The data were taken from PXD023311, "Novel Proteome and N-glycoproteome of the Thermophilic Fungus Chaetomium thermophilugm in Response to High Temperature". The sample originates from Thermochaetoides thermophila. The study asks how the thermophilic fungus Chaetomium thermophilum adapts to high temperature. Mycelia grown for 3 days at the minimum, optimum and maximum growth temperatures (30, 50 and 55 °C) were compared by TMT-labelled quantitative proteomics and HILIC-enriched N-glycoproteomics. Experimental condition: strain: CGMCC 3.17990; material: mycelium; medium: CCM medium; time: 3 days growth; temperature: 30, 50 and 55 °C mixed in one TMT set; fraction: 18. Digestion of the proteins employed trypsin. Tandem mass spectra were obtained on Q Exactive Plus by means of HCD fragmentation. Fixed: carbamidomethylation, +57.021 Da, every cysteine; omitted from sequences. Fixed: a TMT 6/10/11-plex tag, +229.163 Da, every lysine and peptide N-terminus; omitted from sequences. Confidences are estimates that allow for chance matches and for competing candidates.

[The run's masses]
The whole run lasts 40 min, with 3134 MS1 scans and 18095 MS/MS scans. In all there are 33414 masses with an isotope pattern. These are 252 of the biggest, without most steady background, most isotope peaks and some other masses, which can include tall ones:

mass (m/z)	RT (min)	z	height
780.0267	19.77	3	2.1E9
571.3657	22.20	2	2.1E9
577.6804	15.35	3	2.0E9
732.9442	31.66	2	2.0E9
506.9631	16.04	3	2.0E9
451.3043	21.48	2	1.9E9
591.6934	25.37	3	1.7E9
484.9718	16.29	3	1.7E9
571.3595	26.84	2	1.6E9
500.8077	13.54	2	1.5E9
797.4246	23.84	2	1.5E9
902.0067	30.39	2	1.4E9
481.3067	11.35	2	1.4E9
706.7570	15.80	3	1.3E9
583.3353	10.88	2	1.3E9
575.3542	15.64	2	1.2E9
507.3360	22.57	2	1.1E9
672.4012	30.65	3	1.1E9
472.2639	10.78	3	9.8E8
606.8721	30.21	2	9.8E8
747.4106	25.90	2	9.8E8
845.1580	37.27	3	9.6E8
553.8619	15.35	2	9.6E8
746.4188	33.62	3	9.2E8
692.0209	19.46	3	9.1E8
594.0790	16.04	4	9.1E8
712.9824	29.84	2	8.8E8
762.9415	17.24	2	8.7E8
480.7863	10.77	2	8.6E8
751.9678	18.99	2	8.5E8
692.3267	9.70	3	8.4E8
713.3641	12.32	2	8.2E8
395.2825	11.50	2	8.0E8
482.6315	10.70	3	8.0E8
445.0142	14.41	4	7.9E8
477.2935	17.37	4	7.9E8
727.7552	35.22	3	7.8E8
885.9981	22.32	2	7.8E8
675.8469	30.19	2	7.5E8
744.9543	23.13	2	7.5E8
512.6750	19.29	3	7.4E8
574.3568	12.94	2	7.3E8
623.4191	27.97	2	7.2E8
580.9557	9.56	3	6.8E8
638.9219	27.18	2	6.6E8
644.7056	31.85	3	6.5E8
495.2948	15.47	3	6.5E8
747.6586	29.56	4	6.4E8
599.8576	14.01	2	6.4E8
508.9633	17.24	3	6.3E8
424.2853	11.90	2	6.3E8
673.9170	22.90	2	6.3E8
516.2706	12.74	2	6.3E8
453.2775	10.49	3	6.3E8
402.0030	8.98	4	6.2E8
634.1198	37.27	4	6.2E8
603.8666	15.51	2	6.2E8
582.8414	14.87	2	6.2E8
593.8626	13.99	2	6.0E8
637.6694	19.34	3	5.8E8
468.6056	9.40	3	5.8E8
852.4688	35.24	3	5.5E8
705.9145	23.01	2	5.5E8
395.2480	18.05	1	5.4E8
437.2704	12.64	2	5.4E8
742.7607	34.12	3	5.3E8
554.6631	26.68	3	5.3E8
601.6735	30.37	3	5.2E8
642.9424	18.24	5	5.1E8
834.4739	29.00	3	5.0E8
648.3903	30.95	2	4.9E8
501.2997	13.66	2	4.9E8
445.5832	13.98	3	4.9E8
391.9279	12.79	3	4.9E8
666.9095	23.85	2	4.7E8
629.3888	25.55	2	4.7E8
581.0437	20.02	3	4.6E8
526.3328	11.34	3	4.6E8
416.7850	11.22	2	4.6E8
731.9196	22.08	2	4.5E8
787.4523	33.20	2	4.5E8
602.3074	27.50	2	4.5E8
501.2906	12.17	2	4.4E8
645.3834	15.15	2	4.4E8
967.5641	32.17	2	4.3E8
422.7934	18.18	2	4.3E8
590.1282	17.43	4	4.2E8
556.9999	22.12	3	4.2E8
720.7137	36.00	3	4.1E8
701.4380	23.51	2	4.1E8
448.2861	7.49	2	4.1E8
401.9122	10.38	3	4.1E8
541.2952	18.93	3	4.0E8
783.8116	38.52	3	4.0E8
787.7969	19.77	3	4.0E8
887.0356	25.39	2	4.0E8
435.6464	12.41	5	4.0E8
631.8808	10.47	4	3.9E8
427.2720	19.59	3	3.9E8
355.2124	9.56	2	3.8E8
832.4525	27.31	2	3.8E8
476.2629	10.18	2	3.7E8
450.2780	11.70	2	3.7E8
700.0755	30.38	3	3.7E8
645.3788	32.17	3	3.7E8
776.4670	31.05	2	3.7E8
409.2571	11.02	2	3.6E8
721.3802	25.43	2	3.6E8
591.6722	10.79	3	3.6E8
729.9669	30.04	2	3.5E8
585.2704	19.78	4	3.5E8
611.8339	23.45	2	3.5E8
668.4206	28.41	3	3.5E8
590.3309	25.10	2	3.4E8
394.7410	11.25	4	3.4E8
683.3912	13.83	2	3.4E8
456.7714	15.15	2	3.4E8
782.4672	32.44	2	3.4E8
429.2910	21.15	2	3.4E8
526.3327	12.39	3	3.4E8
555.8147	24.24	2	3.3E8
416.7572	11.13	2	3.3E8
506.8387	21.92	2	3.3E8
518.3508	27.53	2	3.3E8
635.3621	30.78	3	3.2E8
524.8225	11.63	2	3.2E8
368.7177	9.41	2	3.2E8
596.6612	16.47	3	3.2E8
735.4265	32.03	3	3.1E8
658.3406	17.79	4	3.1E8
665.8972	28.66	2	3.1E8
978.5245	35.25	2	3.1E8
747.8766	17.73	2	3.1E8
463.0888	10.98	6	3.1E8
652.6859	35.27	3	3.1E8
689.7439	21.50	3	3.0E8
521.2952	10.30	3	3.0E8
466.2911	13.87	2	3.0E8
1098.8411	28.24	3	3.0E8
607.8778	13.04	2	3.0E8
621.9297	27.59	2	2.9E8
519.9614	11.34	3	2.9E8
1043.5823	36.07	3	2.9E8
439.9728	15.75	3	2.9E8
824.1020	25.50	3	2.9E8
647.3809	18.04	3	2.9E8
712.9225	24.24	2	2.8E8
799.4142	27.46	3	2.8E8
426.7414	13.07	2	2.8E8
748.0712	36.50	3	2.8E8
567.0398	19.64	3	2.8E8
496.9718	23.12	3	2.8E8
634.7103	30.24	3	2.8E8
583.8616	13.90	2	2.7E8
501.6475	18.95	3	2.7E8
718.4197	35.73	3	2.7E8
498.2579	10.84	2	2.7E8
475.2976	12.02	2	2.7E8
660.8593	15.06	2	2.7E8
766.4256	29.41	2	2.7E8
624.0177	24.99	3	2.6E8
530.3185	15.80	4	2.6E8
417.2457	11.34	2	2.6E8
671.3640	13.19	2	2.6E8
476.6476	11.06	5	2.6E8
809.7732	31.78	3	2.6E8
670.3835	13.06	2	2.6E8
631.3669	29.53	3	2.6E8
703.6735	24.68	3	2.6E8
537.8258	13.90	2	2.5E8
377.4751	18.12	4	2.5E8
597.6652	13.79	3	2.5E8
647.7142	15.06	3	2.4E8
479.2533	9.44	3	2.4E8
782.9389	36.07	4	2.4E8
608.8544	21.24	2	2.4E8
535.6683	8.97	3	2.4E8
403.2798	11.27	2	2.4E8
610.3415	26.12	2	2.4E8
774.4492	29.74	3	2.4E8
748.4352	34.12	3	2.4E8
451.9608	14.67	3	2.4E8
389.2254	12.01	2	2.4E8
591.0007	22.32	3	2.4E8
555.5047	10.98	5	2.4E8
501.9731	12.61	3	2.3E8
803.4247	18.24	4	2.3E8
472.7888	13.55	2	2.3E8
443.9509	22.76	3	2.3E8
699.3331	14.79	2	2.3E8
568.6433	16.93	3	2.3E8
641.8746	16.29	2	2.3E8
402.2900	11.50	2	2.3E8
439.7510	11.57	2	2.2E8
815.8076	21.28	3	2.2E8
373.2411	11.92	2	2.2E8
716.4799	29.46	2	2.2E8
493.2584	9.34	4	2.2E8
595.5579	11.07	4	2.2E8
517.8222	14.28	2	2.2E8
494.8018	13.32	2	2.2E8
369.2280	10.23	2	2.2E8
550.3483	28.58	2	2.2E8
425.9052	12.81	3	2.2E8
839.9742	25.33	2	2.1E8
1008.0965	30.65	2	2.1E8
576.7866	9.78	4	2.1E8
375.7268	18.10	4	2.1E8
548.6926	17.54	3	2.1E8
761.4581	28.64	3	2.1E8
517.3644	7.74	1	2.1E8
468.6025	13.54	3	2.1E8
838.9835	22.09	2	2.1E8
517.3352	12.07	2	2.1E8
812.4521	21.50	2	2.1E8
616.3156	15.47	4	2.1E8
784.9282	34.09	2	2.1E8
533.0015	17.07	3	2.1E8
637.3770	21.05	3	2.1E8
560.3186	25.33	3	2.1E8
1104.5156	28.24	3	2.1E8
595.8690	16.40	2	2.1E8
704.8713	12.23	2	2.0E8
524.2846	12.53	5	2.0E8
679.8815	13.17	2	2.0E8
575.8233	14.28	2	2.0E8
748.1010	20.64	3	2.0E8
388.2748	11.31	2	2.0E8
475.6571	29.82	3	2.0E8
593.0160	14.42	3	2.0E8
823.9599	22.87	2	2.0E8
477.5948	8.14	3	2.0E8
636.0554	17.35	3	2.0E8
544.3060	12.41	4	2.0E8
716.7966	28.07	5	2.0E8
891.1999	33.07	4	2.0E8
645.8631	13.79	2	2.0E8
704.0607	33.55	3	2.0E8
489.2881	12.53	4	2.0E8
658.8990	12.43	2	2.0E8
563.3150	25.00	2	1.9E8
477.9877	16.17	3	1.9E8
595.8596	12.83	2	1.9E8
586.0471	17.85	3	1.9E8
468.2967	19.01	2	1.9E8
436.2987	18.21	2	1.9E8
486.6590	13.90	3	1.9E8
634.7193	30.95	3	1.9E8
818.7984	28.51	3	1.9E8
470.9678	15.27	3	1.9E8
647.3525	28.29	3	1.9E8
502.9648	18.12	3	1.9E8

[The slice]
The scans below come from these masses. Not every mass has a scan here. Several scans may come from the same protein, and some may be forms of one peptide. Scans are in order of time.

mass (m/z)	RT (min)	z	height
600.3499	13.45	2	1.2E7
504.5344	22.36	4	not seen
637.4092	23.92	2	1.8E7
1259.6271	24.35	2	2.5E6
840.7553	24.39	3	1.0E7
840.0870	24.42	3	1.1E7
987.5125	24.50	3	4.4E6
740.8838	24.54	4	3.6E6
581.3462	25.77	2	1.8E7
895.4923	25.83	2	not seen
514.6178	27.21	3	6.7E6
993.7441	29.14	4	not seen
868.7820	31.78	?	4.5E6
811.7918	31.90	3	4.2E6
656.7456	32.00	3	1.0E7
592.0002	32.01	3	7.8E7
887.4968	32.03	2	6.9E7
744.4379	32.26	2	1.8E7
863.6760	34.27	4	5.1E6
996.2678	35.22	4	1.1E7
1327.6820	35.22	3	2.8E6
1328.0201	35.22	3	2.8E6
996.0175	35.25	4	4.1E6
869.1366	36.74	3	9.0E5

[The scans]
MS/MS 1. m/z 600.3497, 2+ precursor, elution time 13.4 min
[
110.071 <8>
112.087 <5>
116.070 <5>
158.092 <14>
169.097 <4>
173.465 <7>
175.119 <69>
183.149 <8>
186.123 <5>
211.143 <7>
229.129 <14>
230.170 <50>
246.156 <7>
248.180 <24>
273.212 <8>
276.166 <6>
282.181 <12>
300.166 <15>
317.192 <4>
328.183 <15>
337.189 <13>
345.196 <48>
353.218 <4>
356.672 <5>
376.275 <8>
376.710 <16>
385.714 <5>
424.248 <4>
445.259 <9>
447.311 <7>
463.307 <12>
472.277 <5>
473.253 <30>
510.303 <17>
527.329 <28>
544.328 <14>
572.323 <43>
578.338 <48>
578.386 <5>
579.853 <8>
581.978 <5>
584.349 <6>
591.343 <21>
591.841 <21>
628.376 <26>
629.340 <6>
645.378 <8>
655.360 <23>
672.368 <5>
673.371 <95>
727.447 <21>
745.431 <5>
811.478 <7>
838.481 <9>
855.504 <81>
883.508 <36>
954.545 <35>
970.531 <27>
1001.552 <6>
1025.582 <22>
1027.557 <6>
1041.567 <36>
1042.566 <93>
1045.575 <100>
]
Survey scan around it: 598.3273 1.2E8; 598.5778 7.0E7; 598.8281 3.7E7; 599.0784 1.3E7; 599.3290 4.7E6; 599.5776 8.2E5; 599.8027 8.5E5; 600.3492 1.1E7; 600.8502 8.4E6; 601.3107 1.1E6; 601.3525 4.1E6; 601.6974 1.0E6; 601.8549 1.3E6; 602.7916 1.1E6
Peptide candidates:
  DQVTPLAAR (99%)
Matched peaks: Imm-R-NH3 (112.087); y1-NH3 (158.092); y1 (175.119); internal-PL-CO (183.149); internal-PL (211.143); y2-NH3 (229.129); cleaved tag (230.170); y2 (246.156); internal-PLA (282.181); y3-NH3 (300.166); y3 (317.192); b1 (345.196); internal-PLAA (353.218); a2 (445.259); b2 (473.253); y5-NH3 (510.303); y5 (527.329); a3 (544.328); b3 (572.323); precursor-H2O^2 (591.343); precursor-NH3^2 (591.841); y6 (628.376); a4 (645.378); b4-H2O (655.360); b4 (673.371); y7 (727.447); y8-NH3 (838.481); y8 (855.504); b6 (883.508); b7 (954.545); b8 (1025.582)

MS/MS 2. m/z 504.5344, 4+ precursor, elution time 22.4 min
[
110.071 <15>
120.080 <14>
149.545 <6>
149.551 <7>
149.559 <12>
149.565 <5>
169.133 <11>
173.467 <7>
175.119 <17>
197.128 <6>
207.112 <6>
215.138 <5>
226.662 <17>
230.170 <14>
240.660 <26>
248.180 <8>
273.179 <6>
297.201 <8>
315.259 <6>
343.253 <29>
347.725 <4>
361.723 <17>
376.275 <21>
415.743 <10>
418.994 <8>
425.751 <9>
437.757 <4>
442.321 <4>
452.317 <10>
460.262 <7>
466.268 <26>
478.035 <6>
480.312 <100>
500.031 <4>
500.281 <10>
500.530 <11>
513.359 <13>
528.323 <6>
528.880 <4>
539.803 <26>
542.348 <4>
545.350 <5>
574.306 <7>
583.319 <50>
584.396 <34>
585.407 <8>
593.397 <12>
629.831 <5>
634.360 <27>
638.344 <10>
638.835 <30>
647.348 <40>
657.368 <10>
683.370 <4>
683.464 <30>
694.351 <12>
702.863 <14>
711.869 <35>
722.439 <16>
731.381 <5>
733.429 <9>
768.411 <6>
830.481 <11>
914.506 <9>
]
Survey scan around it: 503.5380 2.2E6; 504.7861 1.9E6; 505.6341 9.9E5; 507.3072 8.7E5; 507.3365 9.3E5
Peptide candidates:
  LHLEQSFGSIETLRR (99%)
Matched peaks: Imm-H (110.071); Imm-F (120.080); y1 (175.119); internal-TL-H2O (197.128); internal-TL (215.138); cleaved tag (230.170); b2^2 (240.660); y4^2 (273.179); b3^2 (297.201); a1 (315.259); b1 (343.253); b4^2 (361.723); b5^2 (425.751); y7^2 (437.757); a2 (452.317); b6-H2O^2 (460.262); y8^2 (466.268); b2 (480.312); precursor-H2O^4 (500.031); precursor-NH3^4 (500.281); precursor-NH3^4 13C (500.530); y4-NH3 (528.323); y9^2 (539.803); y4 (545.350); y10^2 (583.319); b3 (593.397); y11-H2O^2 (638.344); y11-NH3^2 (638.835); y11^2 (647.348); y5-NH3 (657.368); y12-H2O^2 (702.863); y12^2 (711.869); b4 (722.439); y13^2 (768.411); y8-NH3 (914.506)

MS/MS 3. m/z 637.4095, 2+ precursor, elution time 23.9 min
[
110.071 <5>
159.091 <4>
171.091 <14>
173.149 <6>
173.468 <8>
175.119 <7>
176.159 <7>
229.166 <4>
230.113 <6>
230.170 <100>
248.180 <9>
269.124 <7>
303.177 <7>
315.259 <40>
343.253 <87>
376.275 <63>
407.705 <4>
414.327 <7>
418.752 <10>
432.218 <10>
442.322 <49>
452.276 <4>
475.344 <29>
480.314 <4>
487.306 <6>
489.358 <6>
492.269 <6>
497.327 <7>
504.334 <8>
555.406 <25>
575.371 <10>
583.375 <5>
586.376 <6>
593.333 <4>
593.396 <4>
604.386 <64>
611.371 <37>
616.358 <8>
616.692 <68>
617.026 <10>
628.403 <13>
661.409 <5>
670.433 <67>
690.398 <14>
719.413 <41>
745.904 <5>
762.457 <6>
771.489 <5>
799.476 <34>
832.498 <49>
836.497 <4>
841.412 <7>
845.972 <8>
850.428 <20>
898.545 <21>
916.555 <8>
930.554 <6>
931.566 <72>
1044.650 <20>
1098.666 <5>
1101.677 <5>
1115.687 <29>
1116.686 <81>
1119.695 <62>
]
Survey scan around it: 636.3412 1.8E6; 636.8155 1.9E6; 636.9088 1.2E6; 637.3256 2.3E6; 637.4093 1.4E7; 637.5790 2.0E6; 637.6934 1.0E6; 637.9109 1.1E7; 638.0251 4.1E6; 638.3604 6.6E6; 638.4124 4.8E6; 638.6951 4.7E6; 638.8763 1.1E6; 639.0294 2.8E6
Peptide candidates:
  IVLDEVK (99%)
Matched peaks: cleaved tag (230.170); a1 (315.259); b1 (343.253); y1 (376.275); a2 (414.327); b2 (442.322); y2 (475.344); b3 (555.406); y3-H2O (586.376); y3 (604.386); precursor-H2O^2 (628.403); b4 (670.433); y4 (719.413); b5 (799.476); y5 (832.498); b6 (898.545); y6 (931.566)
Apparently also in the isolation window: IHLWGM[Oxidation]PATGDLK, 3+, precursor 638.36. Ions: b2 (480.314); y2 (489.358); b3 (593.396); y4 (661.409); y5 (762.457); b5 (836.497)

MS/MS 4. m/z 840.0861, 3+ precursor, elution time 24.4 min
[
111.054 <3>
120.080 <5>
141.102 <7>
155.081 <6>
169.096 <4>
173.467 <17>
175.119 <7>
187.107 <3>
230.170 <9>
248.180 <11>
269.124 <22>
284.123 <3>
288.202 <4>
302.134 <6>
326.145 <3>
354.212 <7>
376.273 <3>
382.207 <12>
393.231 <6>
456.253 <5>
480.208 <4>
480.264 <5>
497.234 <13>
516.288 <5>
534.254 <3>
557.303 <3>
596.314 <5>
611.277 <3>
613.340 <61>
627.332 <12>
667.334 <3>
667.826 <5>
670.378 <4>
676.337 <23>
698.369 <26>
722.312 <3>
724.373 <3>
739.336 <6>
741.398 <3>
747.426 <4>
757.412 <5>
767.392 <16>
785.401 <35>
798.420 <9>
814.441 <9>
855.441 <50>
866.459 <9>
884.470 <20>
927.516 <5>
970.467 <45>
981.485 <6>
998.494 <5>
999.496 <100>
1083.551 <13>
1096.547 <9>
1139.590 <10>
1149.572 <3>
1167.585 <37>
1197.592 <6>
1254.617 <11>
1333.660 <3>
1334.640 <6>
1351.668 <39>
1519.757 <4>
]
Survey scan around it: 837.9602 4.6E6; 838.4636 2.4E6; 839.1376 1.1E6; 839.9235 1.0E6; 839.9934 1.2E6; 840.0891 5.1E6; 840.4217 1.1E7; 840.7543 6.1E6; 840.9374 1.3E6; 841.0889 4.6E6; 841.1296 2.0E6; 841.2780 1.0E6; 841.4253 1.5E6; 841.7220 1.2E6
Peptide candidates:
  YSFASVDPAPGNLDGGQPGGNIR (99%)
Matched peaks: Imm-F (120.080); internal-PA-CO (141.102); internal-PG (155.081); internal-PA (169.096); y1 (175.119); internal-SV (187.107); cleaved tag (230.170); internal-PGN (269.124); internal-DPA (284.123); y2 (288.202); internal-SVD (302.134); internal-PGGN (326.145); internal-PGNL (382.207); b1 (393.231); b2 (480.264); internal-PGNLD (497.234); y5 (516.288); y6-NH3 (596.314); y6 (613.340); b3 (627.332); y14-H2O^2 (667.334); y14-NH3^2 (667.826); a4 (670.378); y14^2 (676.337); b4 (698.369); y7-NH3 (724.373); y7 (741.398); a5 (757.412); b5-H2O (767.392); b5 (785.401); y8 (798.420); y9 (855.441); b6-H2O (866.459); b6 (884.470); y10 (970.467); b7-H2O (981.485); b7 (999.496); y11 (1083.551); b8 (1096.547); a9 (1139.590); b9-H2O (1149.572); b9 (1167.585); y12 (1197.592); y13 (1254.617); y14-H2O (1333.660); y14-NH3 (1334.640); y14 (1351.668); y16 (1519.757)

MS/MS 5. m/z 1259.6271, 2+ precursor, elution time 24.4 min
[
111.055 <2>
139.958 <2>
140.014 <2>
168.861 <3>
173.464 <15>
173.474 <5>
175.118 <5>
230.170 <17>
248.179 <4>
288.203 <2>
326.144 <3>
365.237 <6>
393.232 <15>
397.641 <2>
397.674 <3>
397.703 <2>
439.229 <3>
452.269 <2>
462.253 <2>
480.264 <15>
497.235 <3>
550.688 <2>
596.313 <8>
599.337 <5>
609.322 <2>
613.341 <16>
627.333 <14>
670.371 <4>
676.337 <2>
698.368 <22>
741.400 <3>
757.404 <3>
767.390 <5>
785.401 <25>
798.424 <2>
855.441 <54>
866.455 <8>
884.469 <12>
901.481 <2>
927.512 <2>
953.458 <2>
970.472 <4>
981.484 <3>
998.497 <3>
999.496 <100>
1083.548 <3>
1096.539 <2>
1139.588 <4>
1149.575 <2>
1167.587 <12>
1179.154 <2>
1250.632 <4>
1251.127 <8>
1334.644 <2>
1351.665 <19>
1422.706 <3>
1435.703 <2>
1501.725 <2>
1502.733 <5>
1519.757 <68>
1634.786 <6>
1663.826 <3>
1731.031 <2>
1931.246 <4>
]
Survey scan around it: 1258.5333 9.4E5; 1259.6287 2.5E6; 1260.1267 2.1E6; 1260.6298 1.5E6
Same neutral mass as scan 4, in a different charge state and at about the same time. Shared peaks include that scan's y7, y8, y9, y10, y11, y14, y14^2 and y16.
Peptide candidates:
  YSFASVDPAPGNLDGGQPGGNIR (99%)
Matched peaks: y1 (175.118); cleaved tag (230.170); y2 (288.203); internal-PGGN (326.144); a1 (365.237); b1 (393.232); internal-PGGNI (439.229); a2 (452.269); b2-H2O (462.253); b2 (480.264); internal-PGNLD (497.235); y6-NH3 (596.313); a3 (599.337); b3-H2O (609.322); y6 (613.341); b3 (627.333); a4 (670.371); y14^2 (676.337); b4 (698.368); y7 (741.400); a5 (757.404); b5-H2O (767.390); b5 (785.401); y8 (798.424); y9 (855.441); b6-H2O (866.455); b6 (884.469); y10 (970.472); b7-H2O (981.484); b7 (999.496); y11 (1083.548); b8 (1096.539); a9 (1139.588); b9-H2O (1149.575); b9 (1167.587); precursor-H2O^2 (1250.632); precursor-H2O^2 13C (1251.127); y14-NH3 (1334.644); y14 (1351.665); y15 (1422.706); b12 (1435.703); y16-NH3 (1502.733); y16 (1519.757); y17 (1634.786); b14 (1663.826)

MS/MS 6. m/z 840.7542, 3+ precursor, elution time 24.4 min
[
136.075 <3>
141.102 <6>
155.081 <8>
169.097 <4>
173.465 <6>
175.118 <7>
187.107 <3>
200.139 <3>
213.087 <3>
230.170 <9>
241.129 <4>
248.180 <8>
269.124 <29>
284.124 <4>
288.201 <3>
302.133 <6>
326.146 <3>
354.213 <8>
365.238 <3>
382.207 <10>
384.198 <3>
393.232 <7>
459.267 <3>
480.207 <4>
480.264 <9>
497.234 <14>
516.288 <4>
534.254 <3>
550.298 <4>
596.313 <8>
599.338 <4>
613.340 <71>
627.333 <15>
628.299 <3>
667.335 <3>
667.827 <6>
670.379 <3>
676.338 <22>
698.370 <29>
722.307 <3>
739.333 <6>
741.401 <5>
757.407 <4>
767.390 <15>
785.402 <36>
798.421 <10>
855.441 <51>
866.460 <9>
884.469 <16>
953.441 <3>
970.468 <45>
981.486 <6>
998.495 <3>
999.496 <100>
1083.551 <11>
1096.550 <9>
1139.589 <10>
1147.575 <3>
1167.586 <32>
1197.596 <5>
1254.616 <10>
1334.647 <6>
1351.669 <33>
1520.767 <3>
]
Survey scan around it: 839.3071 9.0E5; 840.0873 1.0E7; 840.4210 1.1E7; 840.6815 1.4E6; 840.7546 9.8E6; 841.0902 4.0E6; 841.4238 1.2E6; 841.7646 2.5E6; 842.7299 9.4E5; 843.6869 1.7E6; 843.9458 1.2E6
Peptide candidates:
  YSFASVDPAPGNLDGGQPGGNIR selected as M+2 (99%)
Matched peaks: Imm-Y (136.075); internal-PA-CO (141.102); internal-PG (155.081); internal-PA (169.097); y1 (175.118); internal-SV (187.107); internal-DP (213.087); cleaved tag (230.170); internal-PGN (269.124); internal-DPA (284.124); y2 (288.201); internal-SVD (302.133); internal-PGGN (326.146); a1 (365.238); internal-PGNL (382.207); b1 (393.232); y4 (459.267); b2 (480.264); internal-PGNLD (497.234); y5 (516.288); internal-PAPGNL (550.298); y6-NH3 (596.313); a3 (599.338); y6 (613.340); b3 (627.333); y14-H2O^2 (667.335); y14-NH3^2 (667.827); a4 (670.379); y14^2 (676.338); b4 (698.370); y7 (741.401); a5 (757.407); b5-H2O (767.390); b5 (785.402); y8 (798.421); y9 (855.441); b6-H2O (866.460); b6 (884.469); y10-NH3 (953.441); y10 (970.468); b7-H2O (981.486); b7 (999.496); y11 (1083.551); b8 (1096.550); a9 (1139.589); b9 (1167.586); y12 (1197.596); y13 (1254.616); y14-NH3 (1334.647); y14 (1351.669)

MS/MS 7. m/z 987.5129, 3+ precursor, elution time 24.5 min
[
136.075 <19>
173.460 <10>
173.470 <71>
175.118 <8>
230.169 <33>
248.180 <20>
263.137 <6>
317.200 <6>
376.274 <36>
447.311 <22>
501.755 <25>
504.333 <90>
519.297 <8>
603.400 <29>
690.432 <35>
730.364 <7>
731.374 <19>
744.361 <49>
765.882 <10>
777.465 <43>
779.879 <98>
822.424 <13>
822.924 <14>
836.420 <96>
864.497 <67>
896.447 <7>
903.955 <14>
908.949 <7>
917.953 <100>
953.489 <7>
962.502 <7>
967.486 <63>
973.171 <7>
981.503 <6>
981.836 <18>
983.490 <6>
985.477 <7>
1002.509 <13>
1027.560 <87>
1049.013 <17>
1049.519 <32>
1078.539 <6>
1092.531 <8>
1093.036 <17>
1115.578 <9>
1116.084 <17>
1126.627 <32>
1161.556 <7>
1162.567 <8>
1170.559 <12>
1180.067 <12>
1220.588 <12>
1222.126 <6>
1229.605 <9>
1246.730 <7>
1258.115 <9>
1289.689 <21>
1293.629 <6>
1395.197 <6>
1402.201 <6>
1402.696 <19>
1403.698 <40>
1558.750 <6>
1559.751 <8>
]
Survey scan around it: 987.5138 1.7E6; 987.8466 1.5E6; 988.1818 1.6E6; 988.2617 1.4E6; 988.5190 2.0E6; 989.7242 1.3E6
Peptide candidates:
  STTPDRDPATSEAIYVYSSSVGAK (99%)
Matched peaks: Imm-Y (136.075); cleaved tag (230.169); internal-YV (263.137); b1 (317.200); y1 (376.274); y2 (447.311); b7^2 (501.755); y3 (504.333); b3 (519.297); y4 (603.400); y5 (690.432); b5 (731.374); b12^2 (744.361); y6 (777.465); b13^2 (779.879); b14^2 (836.420); y7 (864.497); b15-H2O^2 (908.949); b15^2 (917.953); b16^2 (967.486); precursor-H2O^3 (981.503); precursor-NH3^3 (981.836); b7-NH3 (985.477); b7 (1002.509); y8 (1027.560); b17^2 (1049.013); b17^2 13C (1049.519); b18^2 (1092.531); b18^2 13C (1093.036); y19^2 (1115.578); y19^2 13C (1116.084); y9 (1126.627); b20-H2O^2 (1170.559); b21-NH3^2 (1220.588); y10 (1289.689); b13 (1558.750); b13 13C (1559.751)

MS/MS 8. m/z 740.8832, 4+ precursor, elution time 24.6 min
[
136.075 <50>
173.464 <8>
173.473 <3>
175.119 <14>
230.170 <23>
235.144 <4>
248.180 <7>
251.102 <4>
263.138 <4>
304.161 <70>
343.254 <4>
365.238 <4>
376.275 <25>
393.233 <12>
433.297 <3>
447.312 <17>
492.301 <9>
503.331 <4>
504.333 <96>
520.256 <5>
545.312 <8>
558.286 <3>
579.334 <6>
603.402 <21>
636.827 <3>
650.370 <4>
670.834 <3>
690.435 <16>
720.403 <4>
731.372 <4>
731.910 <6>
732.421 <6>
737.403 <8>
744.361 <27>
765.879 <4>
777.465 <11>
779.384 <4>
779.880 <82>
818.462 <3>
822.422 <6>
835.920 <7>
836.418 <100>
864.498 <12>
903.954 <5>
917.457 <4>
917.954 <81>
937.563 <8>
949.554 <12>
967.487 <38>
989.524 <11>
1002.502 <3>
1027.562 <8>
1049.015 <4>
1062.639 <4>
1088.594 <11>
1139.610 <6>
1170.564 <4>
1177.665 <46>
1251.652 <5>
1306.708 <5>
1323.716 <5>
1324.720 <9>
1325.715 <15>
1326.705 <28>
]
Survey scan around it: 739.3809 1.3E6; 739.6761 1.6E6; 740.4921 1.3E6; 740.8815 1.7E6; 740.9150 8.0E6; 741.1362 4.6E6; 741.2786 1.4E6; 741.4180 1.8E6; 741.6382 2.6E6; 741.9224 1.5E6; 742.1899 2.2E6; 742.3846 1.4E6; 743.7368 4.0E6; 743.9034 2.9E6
Same neutral mass as scan 7, in a different charge state and at about the same time. Recurring here: that scan's y1, y2, y3, y4, y5, y6, y7 and y8.
Peptide candidates:
  STTPDRDPATSEAIYVYSSSVGAK (99%)
Matched peaks: Imm-Y (136.075); cleaved tag (230.170); internal-YV-CO (235.144); internal-YS (251.102); internal-YV (263.138); y1 (376.275); y2 (447.312); y3 (504.333); y4 (603.402); b11-H2O^2 (670.834); y5 (690.435); b5 (731.372); y12^2 (737.403); b12^2 (744.361); y6 (777.465); b13^2 (779.880); b14^2 (836.418); y7 (864.498); b15^2 (917.954); b16^2 (967.487); b7 (1002.502); y8 (1027.562); b17^2 (1049.015); b20-H2O^2 (1170.564)

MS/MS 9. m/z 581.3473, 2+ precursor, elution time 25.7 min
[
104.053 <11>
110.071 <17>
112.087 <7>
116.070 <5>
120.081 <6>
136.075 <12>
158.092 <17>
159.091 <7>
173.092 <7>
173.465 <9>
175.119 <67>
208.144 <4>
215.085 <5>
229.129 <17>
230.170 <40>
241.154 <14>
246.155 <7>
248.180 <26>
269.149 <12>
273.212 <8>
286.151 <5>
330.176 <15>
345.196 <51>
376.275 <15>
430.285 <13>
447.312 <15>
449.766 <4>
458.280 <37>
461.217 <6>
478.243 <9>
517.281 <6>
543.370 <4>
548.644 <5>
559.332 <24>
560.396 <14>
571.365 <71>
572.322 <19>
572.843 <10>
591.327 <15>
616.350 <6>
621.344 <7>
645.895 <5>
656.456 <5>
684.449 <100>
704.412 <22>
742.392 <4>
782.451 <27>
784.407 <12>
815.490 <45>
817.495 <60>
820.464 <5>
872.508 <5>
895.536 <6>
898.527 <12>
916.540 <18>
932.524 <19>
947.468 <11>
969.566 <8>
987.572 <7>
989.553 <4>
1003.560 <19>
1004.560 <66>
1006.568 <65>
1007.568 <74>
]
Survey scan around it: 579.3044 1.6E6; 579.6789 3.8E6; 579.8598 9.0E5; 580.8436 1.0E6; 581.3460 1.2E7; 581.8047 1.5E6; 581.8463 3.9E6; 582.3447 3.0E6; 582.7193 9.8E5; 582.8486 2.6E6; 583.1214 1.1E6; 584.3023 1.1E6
Peptide candidates:
  DILLMTAR (99%)
Matched peaks: Imm-M (104.053); Imm-R-NH3 (112.087); y1-NH3 (158.092); internal-TA (173.092); y1 (175.119); y2-NH3 (229.129); cleaved tag (230.170); y2 (246.155); y3-NH3 (330.176); b1 (345.196); a2 (430.285); b2 (458.280); y4-NH3 (461.217); y4 (478.243); a3 (543.370); b3 (571.365); y5 (591.327); a4 (656.456); b4 (684.449); y6 (704.412); b5 (815.490); y7 (817.495); b6-H2O (898.527); b6 (916.540); b7-H2O (969.566); b7 (987.572)

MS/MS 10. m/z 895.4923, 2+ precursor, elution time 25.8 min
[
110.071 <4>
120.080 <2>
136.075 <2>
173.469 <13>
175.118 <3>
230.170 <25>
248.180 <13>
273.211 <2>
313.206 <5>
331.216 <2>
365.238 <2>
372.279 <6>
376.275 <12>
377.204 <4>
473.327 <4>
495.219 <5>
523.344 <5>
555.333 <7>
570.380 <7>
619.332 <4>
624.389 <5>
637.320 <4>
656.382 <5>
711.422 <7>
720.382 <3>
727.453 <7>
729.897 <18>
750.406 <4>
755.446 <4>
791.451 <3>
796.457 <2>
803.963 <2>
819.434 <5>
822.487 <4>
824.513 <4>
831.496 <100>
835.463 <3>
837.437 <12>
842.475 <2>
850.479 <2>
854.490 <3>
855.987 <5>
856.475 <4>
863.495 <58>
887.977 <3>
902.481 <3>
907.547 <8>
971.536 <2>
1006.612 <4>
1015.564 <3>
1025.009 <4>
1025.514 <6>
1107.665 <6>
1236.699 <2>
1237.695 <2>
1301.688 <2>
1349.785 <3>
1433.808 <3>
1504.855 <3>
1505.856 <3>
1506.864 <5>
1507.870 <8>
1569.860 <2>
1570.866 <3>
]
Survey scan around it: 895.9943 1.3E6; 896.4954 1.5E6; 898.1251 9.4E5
Peptide candidates:
  M[Oxidation]IETVM[Oxidation]LSTFK (90%)
Matched peaks: Imm-F (120.080); cleaved tag (230.170); y1 (376.275); b1 (377.204); y2 (523.344); b3-CH4SO (555.333); b3 (619.332); y3 (624.389); b4-CH4SO (656.382); y4 (711.422); b4 (720.382); b5-CH4SO (755.446); a5 (791.451); b5 (819.434); y5 (824.513); precursor-CH4SO^2 (863.495); b6-CH4SO (902.481); y6-CH4SO (907.547); y6 (971.536); y7-CH4SO (1006.612); b7-CH4SO (1015.564); y8-CH4SO (1107.665); y9-CH4SO (1236.699); y9-CH4SO 13C (1237.695); y10-CH4SO (1349.785)

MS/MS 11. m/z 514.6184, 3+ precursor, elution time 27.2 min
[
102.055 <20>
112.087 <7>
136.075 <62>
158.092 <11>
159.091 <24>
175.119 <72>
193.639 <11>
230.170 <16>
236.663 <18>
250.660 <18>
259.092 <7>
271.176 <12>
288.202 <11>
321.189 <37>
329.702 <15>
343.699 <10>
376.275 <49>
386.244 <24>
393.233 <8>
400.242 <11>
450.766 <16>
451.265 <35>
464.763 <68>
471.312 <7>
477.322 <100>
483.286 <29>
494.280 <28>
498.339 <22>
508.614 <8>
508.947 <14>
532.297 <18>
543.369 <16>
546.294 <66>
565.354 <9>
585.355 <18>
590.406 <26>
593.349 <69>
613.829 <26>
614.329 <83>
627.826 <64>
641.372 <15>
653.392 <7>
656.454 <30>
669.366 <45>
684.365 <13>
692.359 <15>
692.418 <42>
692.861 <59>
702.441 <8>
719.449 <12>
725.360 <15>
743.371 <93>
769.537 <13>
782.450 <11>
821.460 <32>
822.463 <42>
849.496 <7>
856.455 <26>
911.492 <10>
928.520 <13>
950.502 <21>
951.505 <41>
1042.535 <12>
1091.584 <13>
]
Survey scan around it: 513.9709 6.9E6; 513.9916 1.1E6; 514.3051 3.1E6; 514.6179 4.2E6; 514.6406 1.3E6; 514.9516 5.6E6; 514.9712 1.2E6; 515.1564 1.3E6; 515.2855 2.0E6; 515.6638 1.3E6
Peptide candidates:
  RNWLEYYIR (99%)
Matched peaks: Imm-E (102.055); Imm-R-NH3 (112.087); Imm-Y (136.075); y1-NH3 (158.092); Imm-W (159.091); y1 (175.119); b1^2 (193.639); cleaved tag (230.170); b2^2 (250.660); y2-NH3 (271.176); y2 (288.202); b3^2 (343.699); b4^2 (400.242); y3 (451.265); b5^2 (464.763); b2-NH3 (483.286); precursor-H2O^3 (508.614); precursor-NH3^3 (508.947); b6^2 (546.294); y4 (614.329); b7^2 (627.826); b3-NH3 (669.366); b8^2 (684.365); y5-H2O (725.360); y5 (743.371); b4-NH3 (782.450); y6 (856.455); b5-NH3 (911.492); b5 (928.520); y7 (1042.535); b6 (1091.584)
Apparently also in the isolation window: YTVVEELTK, 3+, precursor 513.97. Ions: y1 (376.275); y2 (477.322); b2 (494.280); y3 (590.406); b3 (593.349); b4 (692.418); y4 (719.449); b5 (821.460); b6 (950.502)

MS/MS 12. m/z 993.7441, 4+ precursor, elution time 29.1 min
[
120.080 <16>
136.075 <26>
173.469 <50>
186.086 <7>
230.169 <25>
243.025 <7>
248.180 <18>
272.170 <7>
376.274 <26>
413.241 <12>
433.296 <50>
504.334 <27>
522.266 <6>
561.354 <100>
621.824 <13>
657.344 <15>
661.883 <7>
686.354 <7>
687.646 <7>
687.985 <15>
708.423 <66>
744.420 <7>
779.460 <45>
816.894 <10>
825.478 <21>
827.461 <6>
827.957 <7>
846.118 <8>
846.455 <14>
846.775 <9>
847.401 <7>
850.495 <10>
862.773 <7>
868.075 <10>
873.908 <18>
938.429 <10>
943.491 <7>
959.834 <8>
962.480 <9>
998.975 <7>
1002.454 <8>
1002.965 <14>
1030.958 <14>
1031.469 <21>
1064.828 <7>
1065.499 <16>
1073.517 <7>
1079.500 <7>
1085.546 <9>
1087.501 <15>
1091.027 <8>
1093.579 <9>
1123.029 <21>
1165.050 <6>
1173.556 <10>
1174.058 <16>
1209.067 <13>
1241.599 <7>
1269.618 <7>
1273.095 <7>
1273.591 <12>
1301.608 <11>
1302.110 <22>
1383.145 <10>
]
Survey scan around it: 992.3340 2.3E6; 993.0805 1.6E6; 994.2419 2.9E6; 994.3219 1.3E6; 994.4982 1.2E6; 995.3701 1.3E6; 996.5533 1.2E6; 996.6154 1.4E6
Peptide candidates:
  RQPVDMNTAAGM[Oxidation]NDEQGLATAQGYIENAAFGAGK selected as M+1 (98%)
Matched peaks: Imm-F (120.080); Imm-Y (136.075); internal-QG (186.086); cleaved tag (230.169); y1 (376.274); b5^2 (413.241); y2 (433.296); y3 (504.334); y4 (561.354); b9^2 (621.824); b10^2 (657.344); y5 (708.423); y6 (779.460); b5 (825.478); y7 (850.495); b14^2 (873.908); b15^2 (938.429); b16^2 (1002.454); b17^2 (1030.958); b18^2 (1087.501); y9 (1093.579); b19^2 (1123.029); b20-NH3^2 (1165.050); b20^2 (1173.556); b20^2 13C (1174.058); b21^2 (1209.067); b22^2 (1273.095); b22^2 13C (1273.591); b23^2 (1301.608); b23^2 13C (1302.110); b24^2 (1383.145)

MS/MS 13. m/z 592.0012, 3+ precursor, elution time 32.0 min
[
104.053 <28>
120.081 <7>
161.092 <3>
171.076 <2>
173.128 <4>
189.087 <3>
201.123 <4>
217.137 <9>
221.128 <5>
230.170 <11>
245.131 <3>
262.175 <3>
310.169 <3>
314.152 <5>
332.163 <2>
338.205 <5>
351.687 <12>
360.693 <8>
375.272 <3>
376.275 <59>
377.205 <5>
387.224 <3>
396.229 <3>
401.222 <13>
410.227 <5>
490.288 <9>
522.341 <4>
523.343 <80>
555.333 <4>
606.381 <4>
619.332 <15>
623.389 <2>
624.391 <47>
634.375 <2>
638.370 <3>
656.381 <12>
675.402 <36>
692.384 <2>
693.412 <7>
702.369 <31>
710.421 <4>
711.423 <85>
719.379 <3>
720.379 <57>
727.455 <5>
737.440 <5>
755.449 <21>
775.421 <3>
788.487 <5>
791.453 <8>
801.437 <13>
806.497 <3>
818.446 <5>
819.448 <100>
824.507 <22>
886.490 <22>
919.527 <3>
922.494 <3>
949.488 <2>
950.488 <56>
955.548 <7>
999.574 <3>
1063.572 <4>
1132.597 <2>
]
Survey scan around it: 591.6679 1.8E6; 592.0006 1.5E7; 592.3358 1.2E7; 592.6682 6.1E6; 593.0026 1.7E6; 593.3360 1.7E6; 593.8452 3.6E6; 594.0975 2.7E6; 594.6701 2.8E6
Compared with scan 10, the neutral mass is about 15.99 Da lighter. Recurring here: that scan's b3, b4, b5, y1, y2, y3, y4 and y5. Shifted by that mass: that scan's y6 to 955.548.
Peptide candidates:
  M[Oxidation]IETVMLSTFK (99%)
Matched peaks: Imm-M (104.053); Imm-F (120.081); internal-ST-CO (161.092); internal-ST-H2O (171.076); internal-TV-CO (173.128); internal-ST (189.087); internal-TV (201.123); internal-ML-CO (217.137); cleaved tag (230.170); internal-ML (245.131); y2^2 (262.175); internal-TVM-H2O (314.152); internal-TVM (332.163); y1 (376.275); b1 (377.205); b2 (490.288); y2 (523.343); b3-CH4SO (555.333); y3-H2O (606.381); b3 (619.332); y3 (624.391); b4-CH4SO (656.381); a4 (692.384); y4-H2O (693.412); b4-H2O (702.369); y4 (711.423); b4 (720.379); b5-CH4SO (755.449); a5 (791.453); b5-H2O (801.437); y5-H2O (806.497); b5 (819.448); y5 (824.507); b6-CH4SO (886.490); a6 (922.494); b6 (950.488); y6 (955.548); b7-CH4SO (999.574); b7 (1063.572); b8-H2O (1132.597)

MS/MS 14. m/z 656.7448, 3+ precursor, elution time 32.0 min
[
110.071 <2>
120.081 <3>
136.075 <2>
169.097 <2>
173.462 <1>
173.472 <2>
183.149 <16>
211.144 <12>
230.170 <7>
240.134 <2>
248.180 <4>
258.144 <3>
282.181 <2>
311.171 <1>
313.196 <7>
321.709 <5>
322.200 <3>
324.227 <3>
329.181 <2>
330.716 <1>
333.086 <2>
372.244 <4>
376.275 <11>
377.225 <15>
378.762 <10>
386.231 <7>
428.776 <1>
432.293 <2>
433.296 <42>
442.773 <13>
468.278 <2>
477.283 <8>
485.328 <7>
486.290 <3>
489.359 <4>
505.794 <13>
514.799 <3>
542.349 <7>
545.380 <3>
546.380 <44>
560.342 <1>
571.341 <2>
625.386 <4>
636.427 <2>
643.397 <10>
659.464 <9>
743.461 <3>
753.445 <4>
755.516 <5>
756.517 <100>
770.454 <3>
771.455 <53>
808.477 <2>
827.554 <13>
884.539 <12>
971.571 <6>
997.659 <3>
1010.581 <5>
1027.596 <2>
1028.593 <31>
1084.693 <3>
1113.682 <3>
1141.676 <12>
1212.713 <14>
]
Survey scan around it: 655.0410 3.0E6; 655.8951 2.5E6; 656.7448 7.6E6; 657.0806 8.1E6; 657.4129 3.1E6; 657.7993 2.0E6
Peptide candidates:
  AALGTQISGLAPILGK (99%)
Matched peaks: internal-AP (169.097); internal-PI-CO (183.149); internal-PI (211.144); cleaved tag (230.170); internal-ISG-H2O (240.134); internal-ISG (258.144); internal-LAP (282.181); internal-QIS-H2O (311.171); internal-PIL (324.227); internal-QIS (329.181); b2 (372.244); y1 (376.275); y5^2 (378.762); y2 (433.296); b3 (485.328); b4 (542.349); y3 (546.380); b5-H2O (625.386); b5 (643.397); y4 (659.464); a6 (743.461); b6-H2O (753.445); y5 (756.517); b6 (771.455); y6 (827.554); b7 (884.539); b8 (971.571); y8 (997.659); b9-H2O (1010.581); b9 (1028.593); y9 (1084.693); a10 (1113.682); b10 (1141.676); b11 (1212.713)

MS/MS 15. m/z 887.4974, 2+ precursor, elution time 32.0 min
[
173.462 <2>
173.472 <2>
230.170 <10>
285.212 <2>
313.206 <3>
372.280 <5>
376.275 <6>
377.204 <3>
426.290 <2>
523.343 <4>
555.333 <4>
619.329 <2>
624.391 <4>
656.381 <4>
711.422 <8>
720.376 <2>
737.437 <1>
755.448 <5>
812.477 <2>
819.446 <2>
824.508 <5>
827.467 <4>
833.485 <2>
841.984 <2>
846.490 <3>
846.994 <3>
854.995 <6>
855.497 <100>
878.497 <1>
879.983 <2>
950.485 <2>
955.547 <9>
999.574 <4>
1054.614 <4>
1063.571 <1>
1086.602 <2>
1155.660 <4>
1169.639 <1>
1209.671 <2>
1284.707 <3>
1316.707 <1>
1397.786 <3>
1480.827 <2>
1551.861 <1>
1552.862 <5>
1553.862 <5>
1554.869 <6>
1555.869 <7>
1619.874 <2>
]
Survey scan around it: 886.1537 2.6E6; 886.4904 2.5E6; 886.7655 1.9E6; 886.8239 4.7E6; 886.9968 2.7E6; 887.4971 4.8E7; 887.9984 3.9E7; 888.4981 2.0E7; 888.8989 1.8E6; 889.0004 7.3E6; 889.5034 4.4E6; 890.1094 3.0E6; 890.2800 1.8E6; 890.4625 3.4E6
The same neutral mass as scan 13, at another charge and at about the same time. Shared peaks include that scan's b6, b7, y1, y2, y3, y4, y5 and y6.
Peptide candidates:
  M[Oxidation]IETVMLSTFK (99%)
Matched peaks: cleaved tag (230.170); y1 (376.275); b1 (377.204); b2-CH4SO (426.290); y2 (523.343); b3-CH4SO (555.333); b3 (619.329); y3 (624.391); b4-CH4SO (656.381); y4 (711.422); b4 (720.376); b5-CH4SO (755.448); b5 (819.446); y5 (824.508); precursor-CH4SO^2 (855.497); precursor-H2O^2 (878.497); b6 (950.485); y6 (955.547); b7-CH4SO (999.574); y7 (1054.614); b7 (1063.571); b8-CH4SO (1086.602); y8 (1155.660); y9 (1284.707); y10 (1397.786)

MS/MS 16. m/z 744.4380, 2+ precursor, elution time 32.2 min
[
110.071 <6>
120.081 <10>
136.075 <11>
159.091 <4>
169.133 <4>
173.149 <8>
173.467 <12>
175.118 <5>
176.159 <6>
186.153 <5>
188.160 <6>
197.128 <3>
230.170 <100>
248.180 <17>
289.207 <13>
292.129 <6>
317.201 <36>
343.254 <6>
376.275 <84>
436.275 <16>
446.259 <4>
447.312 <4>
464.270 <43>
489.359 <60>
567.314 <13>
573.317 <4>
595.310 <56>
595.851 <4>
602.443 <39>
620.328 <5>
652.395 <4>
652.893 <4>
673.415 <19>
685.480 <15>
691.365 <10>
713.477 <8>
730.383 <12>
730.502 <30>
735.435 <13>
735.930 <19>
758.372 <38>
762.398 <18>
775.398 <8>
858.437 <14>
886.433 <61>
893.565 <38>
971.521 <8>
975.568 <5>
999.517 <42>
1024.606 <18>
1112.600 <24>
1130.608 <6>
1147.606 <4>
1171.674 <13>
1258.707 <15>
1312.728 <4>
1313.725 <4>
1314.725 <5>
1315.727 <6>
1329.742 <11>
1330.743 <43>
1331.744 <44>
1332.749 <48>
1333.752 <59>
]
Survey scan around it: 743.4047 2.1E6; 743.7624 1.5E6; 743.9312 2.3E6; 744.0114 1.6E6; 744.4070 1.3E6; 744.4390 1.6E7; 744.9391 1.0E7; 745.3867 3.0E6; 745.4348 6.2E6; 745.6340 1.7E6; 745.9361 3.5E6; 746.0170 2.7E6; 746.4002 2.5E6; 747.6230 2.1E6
Peptide candidates:
  SFMYQLLK (99%)
Matched peaks: Imm-F (120.081); Imm-Y (136.075); cleaved tag (230.170); a1 (289.207); internal-YQ (292.129); b1 (317.201); y1 (376.275); a2 (436.275); b2-H2O (446.259); b2 (464.270); y2 (489.359); a3 (567.314); b3 (595.310); y3 (602.443); y4-NH3 (713.477); a4 (730.383); y4 (730.502); precursor-H2O^2 (735.435); precursor-NH3^2 (735.930); b4 (758.372); a5 (858.437); b5 (886.433); y5 (893.565); a6 (971.521); b6 (999.517); y6 (1024.606); b7 (1112.600); y7 (1171.674)

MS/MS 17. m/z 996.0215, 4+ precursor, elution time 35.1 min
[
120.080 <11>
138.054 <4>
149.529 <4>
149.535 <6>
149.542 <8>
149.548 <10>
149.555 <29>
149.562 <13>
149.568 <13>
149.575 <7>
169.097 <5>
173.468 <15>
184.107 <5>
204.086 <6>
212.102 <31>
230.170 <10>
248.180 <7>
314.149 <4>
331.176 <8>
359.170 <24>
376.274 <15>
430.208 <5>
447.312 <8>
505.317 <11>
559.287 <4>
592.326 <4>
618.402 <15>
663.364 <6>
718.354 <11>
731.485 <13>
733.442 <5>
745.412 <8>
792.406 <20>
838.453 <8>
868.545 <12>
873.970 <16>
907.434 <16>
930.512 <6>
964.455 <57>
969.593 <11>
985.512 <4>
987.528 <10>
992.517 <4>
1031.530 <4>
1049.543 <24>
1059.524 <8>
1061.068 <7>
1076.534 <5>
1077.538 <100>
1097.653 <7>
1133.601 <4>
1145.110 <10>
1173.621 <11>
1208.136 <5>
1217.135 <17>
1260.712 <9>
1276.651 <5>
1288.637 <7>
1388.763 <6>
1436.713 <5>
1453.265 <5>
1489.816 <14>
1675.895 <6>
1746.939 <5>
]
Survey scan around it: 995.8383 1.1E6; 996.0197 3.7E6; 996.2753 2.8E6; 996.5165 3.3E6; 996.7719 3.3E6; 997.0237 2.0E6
Peptide candidates:
  FNTAEN[Deamidated]GIPNFLSGPAFNIAWTQYQTHLIEK (99%)
Matched peaks: Imm-F (120.080); internal-PA (169.097); internal-PN-CO (184.107); internal-PN (212.102); cleaved tag (230.170); internal-PNF (359.170); y1 (376.274); internal-PAFN (430.208); y2 (505.317); internal-PNFLS (559.287); b3 (592.326); y3 (618.402); b4 (663.364); y4 (731.485); y10^2 (745.412); b5 (792.406); y11^2 (838.453); y5 (868.545); y12^2 (873.970); b6 (907.434); y13^2 (930.512); b7 (964.455); y6 (969.593); y14^2 (987.528); a8 (1049.543); b8-H2O (1059.524); y15^2 (1061.068); b8 (1077.538); y7 (1097.653); y17^2 (1145.110); y18^2 (1173.621); y19-H2O^2 (1208.136); y19^2 (1217.135); y8 (1260.712); b10 (1288.637); y9 (1388.763); y10 (1489.816); y11 (1675.895); y12 (1746.939)

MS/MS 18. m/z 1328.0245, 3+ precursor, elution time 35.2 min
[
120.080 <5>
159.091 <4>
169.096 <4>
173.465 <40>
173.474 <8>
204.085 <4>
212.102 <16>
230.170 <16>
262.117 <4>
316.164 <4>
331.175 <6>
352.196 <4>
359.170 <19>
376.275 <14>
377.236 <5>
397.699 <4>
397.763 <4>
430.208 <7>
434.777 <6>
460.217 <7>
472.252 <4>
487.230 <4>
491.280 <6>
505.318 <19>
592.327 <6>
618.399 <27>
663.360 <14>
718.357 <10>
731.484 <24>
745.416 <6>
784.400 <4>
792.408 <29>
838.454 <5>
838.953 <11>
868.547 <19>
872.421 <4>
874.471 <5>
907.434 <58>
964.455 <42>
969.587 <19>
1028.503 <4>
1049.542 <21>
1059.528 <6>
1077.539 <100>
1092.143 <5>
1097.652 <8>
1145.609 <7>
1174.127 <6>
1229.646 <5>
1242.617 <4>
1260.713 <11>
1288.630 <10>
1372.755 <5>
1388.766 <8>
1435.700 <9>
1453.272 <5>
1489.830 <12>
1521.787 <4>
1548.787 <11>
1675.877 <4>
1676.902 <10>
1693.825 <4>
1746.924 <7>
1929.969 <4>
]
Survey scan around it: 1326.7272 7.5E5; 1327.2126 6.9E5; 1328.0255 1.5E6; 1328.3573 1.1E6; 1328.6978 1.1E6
Peptide candidates:
  FNTAEN[Deamidated]GIPNFLSGPAFNIAWTQYQTHLIEK selected as M+1 (90%)
Matched peaks: Imm-F (120.080); Imm-W (159.091); internal-PA (169.096); internal-PN (212.102); cleaved tag (230.170); internal-NF (262.117); internal-PAF (316.164); internal-THL (352.196); internal-PNF (359.170); y1 (376.275); b1 (377.236); internal-PAFN (430.208); y5^2 (434.777); internal-IPNF (472.252); internal-AWTQ (487.230); b2 (491.280); y2 (505.318); b3 (592.327); y3 (618.399); b4 (663.360); y4 (731.484); y10^2 (745.416); b5 (792.408); y11^2 (838.454); y11^2 13C (838.953); y5 (868.547); b6 (907.434); b7 (964.455); y6 (969.587); a8 (1049.542); b8-H2O (1059.528); b8 (1077.539); y7 (1097.652); y8 (1260.713); b10 (1288.630); y9 (1388.766); b11 (1435.700); y10 (1489.830); b12 (1548.787); y11 (1675.877); y12 (1746.924)

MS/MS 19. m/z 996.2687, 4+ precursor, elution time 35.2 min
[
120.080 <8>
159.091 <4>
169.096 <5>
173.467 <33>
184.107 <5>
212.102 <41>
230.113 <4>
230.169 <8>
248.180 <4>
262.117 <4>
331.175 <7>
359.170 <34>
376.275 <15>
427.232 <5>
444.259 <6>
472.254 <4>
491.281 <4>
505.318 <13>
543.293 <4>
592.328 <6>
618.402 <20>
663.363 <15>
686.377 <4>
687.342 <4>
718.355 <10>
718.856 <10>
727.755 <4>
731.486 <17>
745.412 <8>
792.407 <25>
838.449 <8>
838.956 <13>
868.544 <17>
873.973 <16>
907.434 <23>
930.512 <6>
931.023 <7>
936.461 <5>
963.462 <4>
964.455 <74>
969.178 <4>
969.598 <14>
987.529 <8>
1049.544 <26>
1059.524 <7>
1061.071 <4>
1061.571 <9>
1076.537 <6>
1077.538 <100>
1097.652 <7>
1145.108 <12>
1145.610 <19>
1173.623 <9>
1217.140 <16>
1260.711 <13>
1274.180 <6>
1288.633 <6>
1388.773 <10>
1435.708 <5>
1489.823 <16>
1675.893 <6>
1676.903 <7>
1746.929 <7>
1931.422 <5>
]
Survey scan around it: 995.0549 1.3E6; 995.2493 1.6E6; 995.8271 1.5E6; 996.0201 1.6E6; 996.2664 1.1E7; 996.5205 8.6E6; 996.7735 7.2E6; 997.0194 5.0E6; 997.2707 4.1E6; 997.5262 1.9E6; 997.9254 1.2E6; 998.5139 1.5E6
Peptide candidates:
  FNTAEN[Deamidated]GIPNFLSGPAFNIAWTQYQTHLIEK selected as M+1 (90%)
Matched peaks: Imm-F (120.080); Imm-W (159.091); internal-PA (169.096); internal-PN-CO (184.107); internal-PN (212.102); internal-TQ (230.113); cleaved tag (230.169); internal-NF (262.117); internal-PNF (359.170); y1 (376.275); internal-IPNF (472.254); b2 (491.281); y2 (505.318); internal-PAFNI (543.293); b3 (592.328); y3 (618.402); b4 (663.363); y9-NH3^2 (686.377); y4 (731.486); y10^2 (745.412); b5 (792.407); y11^2 (838.449); y11^2 13C (838.956); y5 (868.544); y12^2 (873.973); b6 (907.434); y13^2 (930.512); a7 (936.461); b7 (964.455); y6 (969.598); y14^2 (987.529); a8 (1049.544); b8-H2O (1059.524); y15^2 (1061.071); y15^2 13C (1061.571); b8 (1077.538); y7 (1097.652); y17^2 (1145.108); y17^2 13C (1145.610); y18^2 (1173.623); y19^2 (1217.140); y8 (1260.711); b10 (1288.633); y9 (1388.773); b11 (1435.708); y10 (1489.823); y11 (1675.893); y11 13C (1676.903); y12 (1746.929)

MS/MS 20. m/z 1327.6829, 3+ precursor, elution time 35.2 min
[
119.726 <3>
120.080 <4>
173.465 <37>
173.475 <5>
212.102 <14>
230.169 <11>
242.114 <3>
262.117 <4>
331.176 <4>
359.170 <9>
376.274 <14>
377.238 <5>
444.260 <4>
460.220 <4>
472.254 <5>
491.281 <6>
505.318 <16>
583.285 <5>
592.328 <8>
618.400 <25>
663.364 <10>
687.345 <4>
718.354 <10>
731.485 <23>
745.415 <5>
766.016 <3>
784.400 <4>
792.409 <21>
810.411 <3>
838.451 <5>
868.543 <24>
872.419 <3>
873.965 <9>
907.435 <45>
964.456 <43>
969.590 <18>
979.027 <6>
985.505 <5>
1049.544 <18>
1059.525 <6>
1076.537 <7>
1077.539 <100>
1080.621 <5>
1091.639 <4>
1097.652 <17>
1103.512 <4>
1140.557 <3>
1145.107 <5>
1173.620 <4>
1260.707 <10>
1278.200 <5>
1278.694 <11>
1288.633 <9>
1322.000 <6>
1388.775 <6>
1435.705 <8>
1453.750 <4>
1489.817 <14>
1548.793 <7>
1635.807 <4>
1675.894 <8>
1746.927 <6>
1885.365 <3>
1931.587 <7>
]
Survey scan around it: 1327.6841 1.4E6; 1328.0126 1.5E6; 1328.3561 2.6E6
Same neutral mass as scan 17, at another charge and at about the same time. The peaks in common include that scan's y10, y10^2, y11, y11^2, y12, y12^2, y17^2 and y18^2.
Peptide candidates:
  FNTAEN[Deamidated]GIPNFLSGPAFNIAWTQYQTHLIEK (99%)
Matched peaks: Imm-F (120.080); internal-PN (212.102); cleaved tag (230.169); internal-SGP (242.114); internal-NF (262.117); internal-PNF (359.170); y1 (376.274); b1 (377.238); internal-IPNF (472.254); b2 (491.281); y2 (505.318); b3 (592.328); y3 (618.400); b4 (663.364); y4 (731.485); y10^2 (745.415); b5 (792.409); y11^2 (838.451); y5 (868.543); y12^2 (873.965); b6 (907.435); b7 (964.456); y6 (969.590); y14-NH3^2 (979.027); a8 (1049.544); b8-H2O (1059.525); b8 (1077.539); y7-NH3 (1080.621); y7 (1097.652); y17^2 (1145.107); y18^2 (1173.620); y8 (1260.707); b10 (1288.633); precursor-NH3^3 (1322.000); y9 (1388.775); b11 (1435.705); y10 (1489.817); b12 (1548.793); b13 (1635.807); y11 (1675.894); y12 (1746.927)

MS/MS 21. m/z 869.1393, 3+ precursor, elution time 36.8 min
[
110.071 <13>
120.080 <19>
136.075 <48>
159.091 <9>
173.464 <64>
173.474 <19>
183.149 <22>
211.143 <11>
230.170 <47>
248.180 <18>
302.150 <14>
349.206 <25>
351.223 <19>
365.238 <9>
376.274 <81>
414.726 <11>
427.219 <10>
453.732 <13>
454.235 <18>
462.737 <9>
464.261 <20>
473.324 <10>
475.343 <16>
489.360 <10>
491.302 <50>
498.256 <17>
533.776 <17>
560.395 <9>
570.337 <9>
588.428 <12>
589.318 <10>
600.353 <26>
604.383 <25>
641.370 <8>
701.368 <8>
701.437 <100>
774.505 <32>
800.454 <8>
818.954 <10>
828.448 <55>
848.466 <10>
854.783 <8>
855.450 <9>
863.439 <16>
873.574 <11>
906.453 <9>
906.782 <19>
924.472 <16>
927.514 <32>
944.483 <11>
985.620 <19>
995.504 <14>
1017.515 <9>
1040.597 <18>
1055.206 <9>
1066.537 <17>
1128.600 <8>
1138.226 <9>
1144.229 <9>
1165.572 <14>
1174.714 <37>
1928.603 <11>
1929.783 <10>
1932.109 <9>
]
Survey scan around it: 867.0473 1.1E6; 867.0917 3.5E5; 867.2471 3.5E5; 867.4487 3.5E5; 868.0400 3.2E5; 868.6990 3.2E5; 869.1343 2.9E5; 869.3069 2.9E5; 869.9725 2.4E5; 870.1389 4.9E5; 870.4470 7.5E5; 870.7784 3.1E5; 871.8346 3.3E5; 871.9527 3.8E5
Peptide candidates:
  EMVYTAAAM[Oxidation]FAPGFVWLVK (99%)
Matched peaks: Imm-F (120.080); Imm-Y (136.075); Imm-W (159.091); cleaved tag (230.170); internal-PGF (302.150); y1 (376.274); y2 (475.343); y3 (588.428); b3 (589.318); y4 (774.505); y5 (873.574); b6-H2O (906.453); b6 (924.472); y15^2 (927.514); b7 (995.504); b8 (1066.537); y8 (1174.714)

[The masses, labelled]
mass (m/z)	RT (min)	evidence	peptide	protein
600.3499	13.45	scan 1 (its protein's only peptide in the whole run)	DQVTPLAAR	Ergosterol biosynthetic protein 28 (G0S7B4) (rests on one peptide)
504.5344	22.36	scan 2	LHLEQSFGSIETLRR	Putative 37S ribosomal protein (G0SGM5)
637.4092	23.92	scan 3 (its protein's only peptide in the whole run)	IVLDEVK	5'-deoxynucleotidase (G0S7B9) (rests on one peptide)
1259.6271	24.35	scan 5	YSFASVDPAPGNLDGGQPGGNIR	Endonuclease/exonuclease/phosphatase domain-containing protein (G0SEN2)
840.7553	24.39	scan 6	YSFASVDPAPGNLDGGQPGGNIR selected as M+2	Endonuclease/exonuclease/phosphatase domain-containing protein (G0SEN2)
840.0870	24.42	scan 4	YSFASVDPAPGNLDGGQPGGNIR	Endonuclease/exonuclease/phosphatase domain-containing protein (G0SEN2)
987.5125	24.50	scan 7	STTPDRDPATSEAIYVYSSSVGAK	Endonuclease/exonuclease/phosphatase domain-containing protein (G0SEN2)
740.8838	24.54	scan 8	STTPDRDPATSEAIYVYSSSVGAK	Endonuclease/exonuclease/phosphatase domain-containing protein (G0SEN2)
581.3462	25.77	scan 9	DILLMTAR	Putative 37S ribosomal protein (G0SGM5)
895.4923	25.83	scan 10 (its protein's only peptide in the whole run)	M[Oxidation]IETVM[Oxidation]LSTFK	GrpE protein homolog (G0S257) (rests on one peptide)
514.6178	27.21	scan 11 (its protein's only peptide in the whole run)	RNWLEYYIR	Putative chaperone binding protein (G0S8W2) (rests on one peptide)
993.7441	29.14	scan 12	RQPVDMNTAAGM[Oxidation]NDEQGLATAQGYIENAAFGAGK selected as M+1	Putative 37S ribosomal protein (G0SGM5)
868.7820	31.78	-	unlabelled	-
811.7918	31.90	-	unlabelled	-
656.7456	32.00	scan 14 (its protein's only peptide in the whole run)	AALGTQISGLAPILGK	Phosphatase PP2A regulatory subunit A/Splicing factor 3B subunit 1-like HEAT repeat domain-containing protein (G0S6I9) (rests on one peptide)
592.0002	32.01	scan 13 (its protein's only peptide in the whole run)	M[Oxidation]IETVMLSTFK	GrpE protein homolog (G0S257) (rests on one peptide)
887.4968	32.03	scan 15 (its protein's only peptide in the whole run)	M[Oxidation]IETVMLSTFK	GrpE protein homolog (G0S257) (rests on one peptide)
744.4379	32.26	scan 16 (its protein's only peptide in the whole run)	SFMYQLLK	Negative regulator of the PHO system (G0S6A2) (rests on one peptide)
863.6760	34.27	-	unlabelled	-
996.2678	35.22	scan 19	FNTAEN[Deamidated]GIPNFLSGPAFNIAWTQYQTHLIEK selected as M+1	Putative 37S ribosomal protein (G0SGM5)
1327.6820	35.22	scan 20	FNTAEN[Deamidated]GIPNFLSGPAFNIAWTQYQTHLIEK	Putative 37S ribosomal protein (G0SGM5)
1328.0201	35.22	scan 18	FNTAEN[Deamidated]GIPNFLSGPAFNIAWTQYQTHLIEK selected as M+1	Putative 37S ribosomal protein (G0SGM5)
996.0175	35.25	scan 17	FNTAEN[Deamidated]GIPNFLSGPAFNIAWTQYQTHLIEK	Putative 37S ribosomal protein (G0SGM5)
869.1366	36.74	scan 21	EMVYTAAAM[Oxidation]FAPGFVWLVK	Putative 37S ribosomal protein (G0SGM5)

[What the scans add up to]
- Scans 2, 9, 12, 17, 18, 19, 20 and 21: 5 peptides of Putative 37S ribosomal protein (CTHT_0066870, G0SGM5, Chaetomium thermophilum). These scans cover residues 46-76, 93-100, 137-170 and 199-232 of its 308 residues.
- Scans 4, 5, 6, 7 and 8: 2 peptides of Endonuclease/exonuclease/phosphatase domain-containing protein (CTHT_0064350, G0SEN2, Chaetomium thermophilum). These scans cover residues 60-83 and 367-389 of its 616 residues.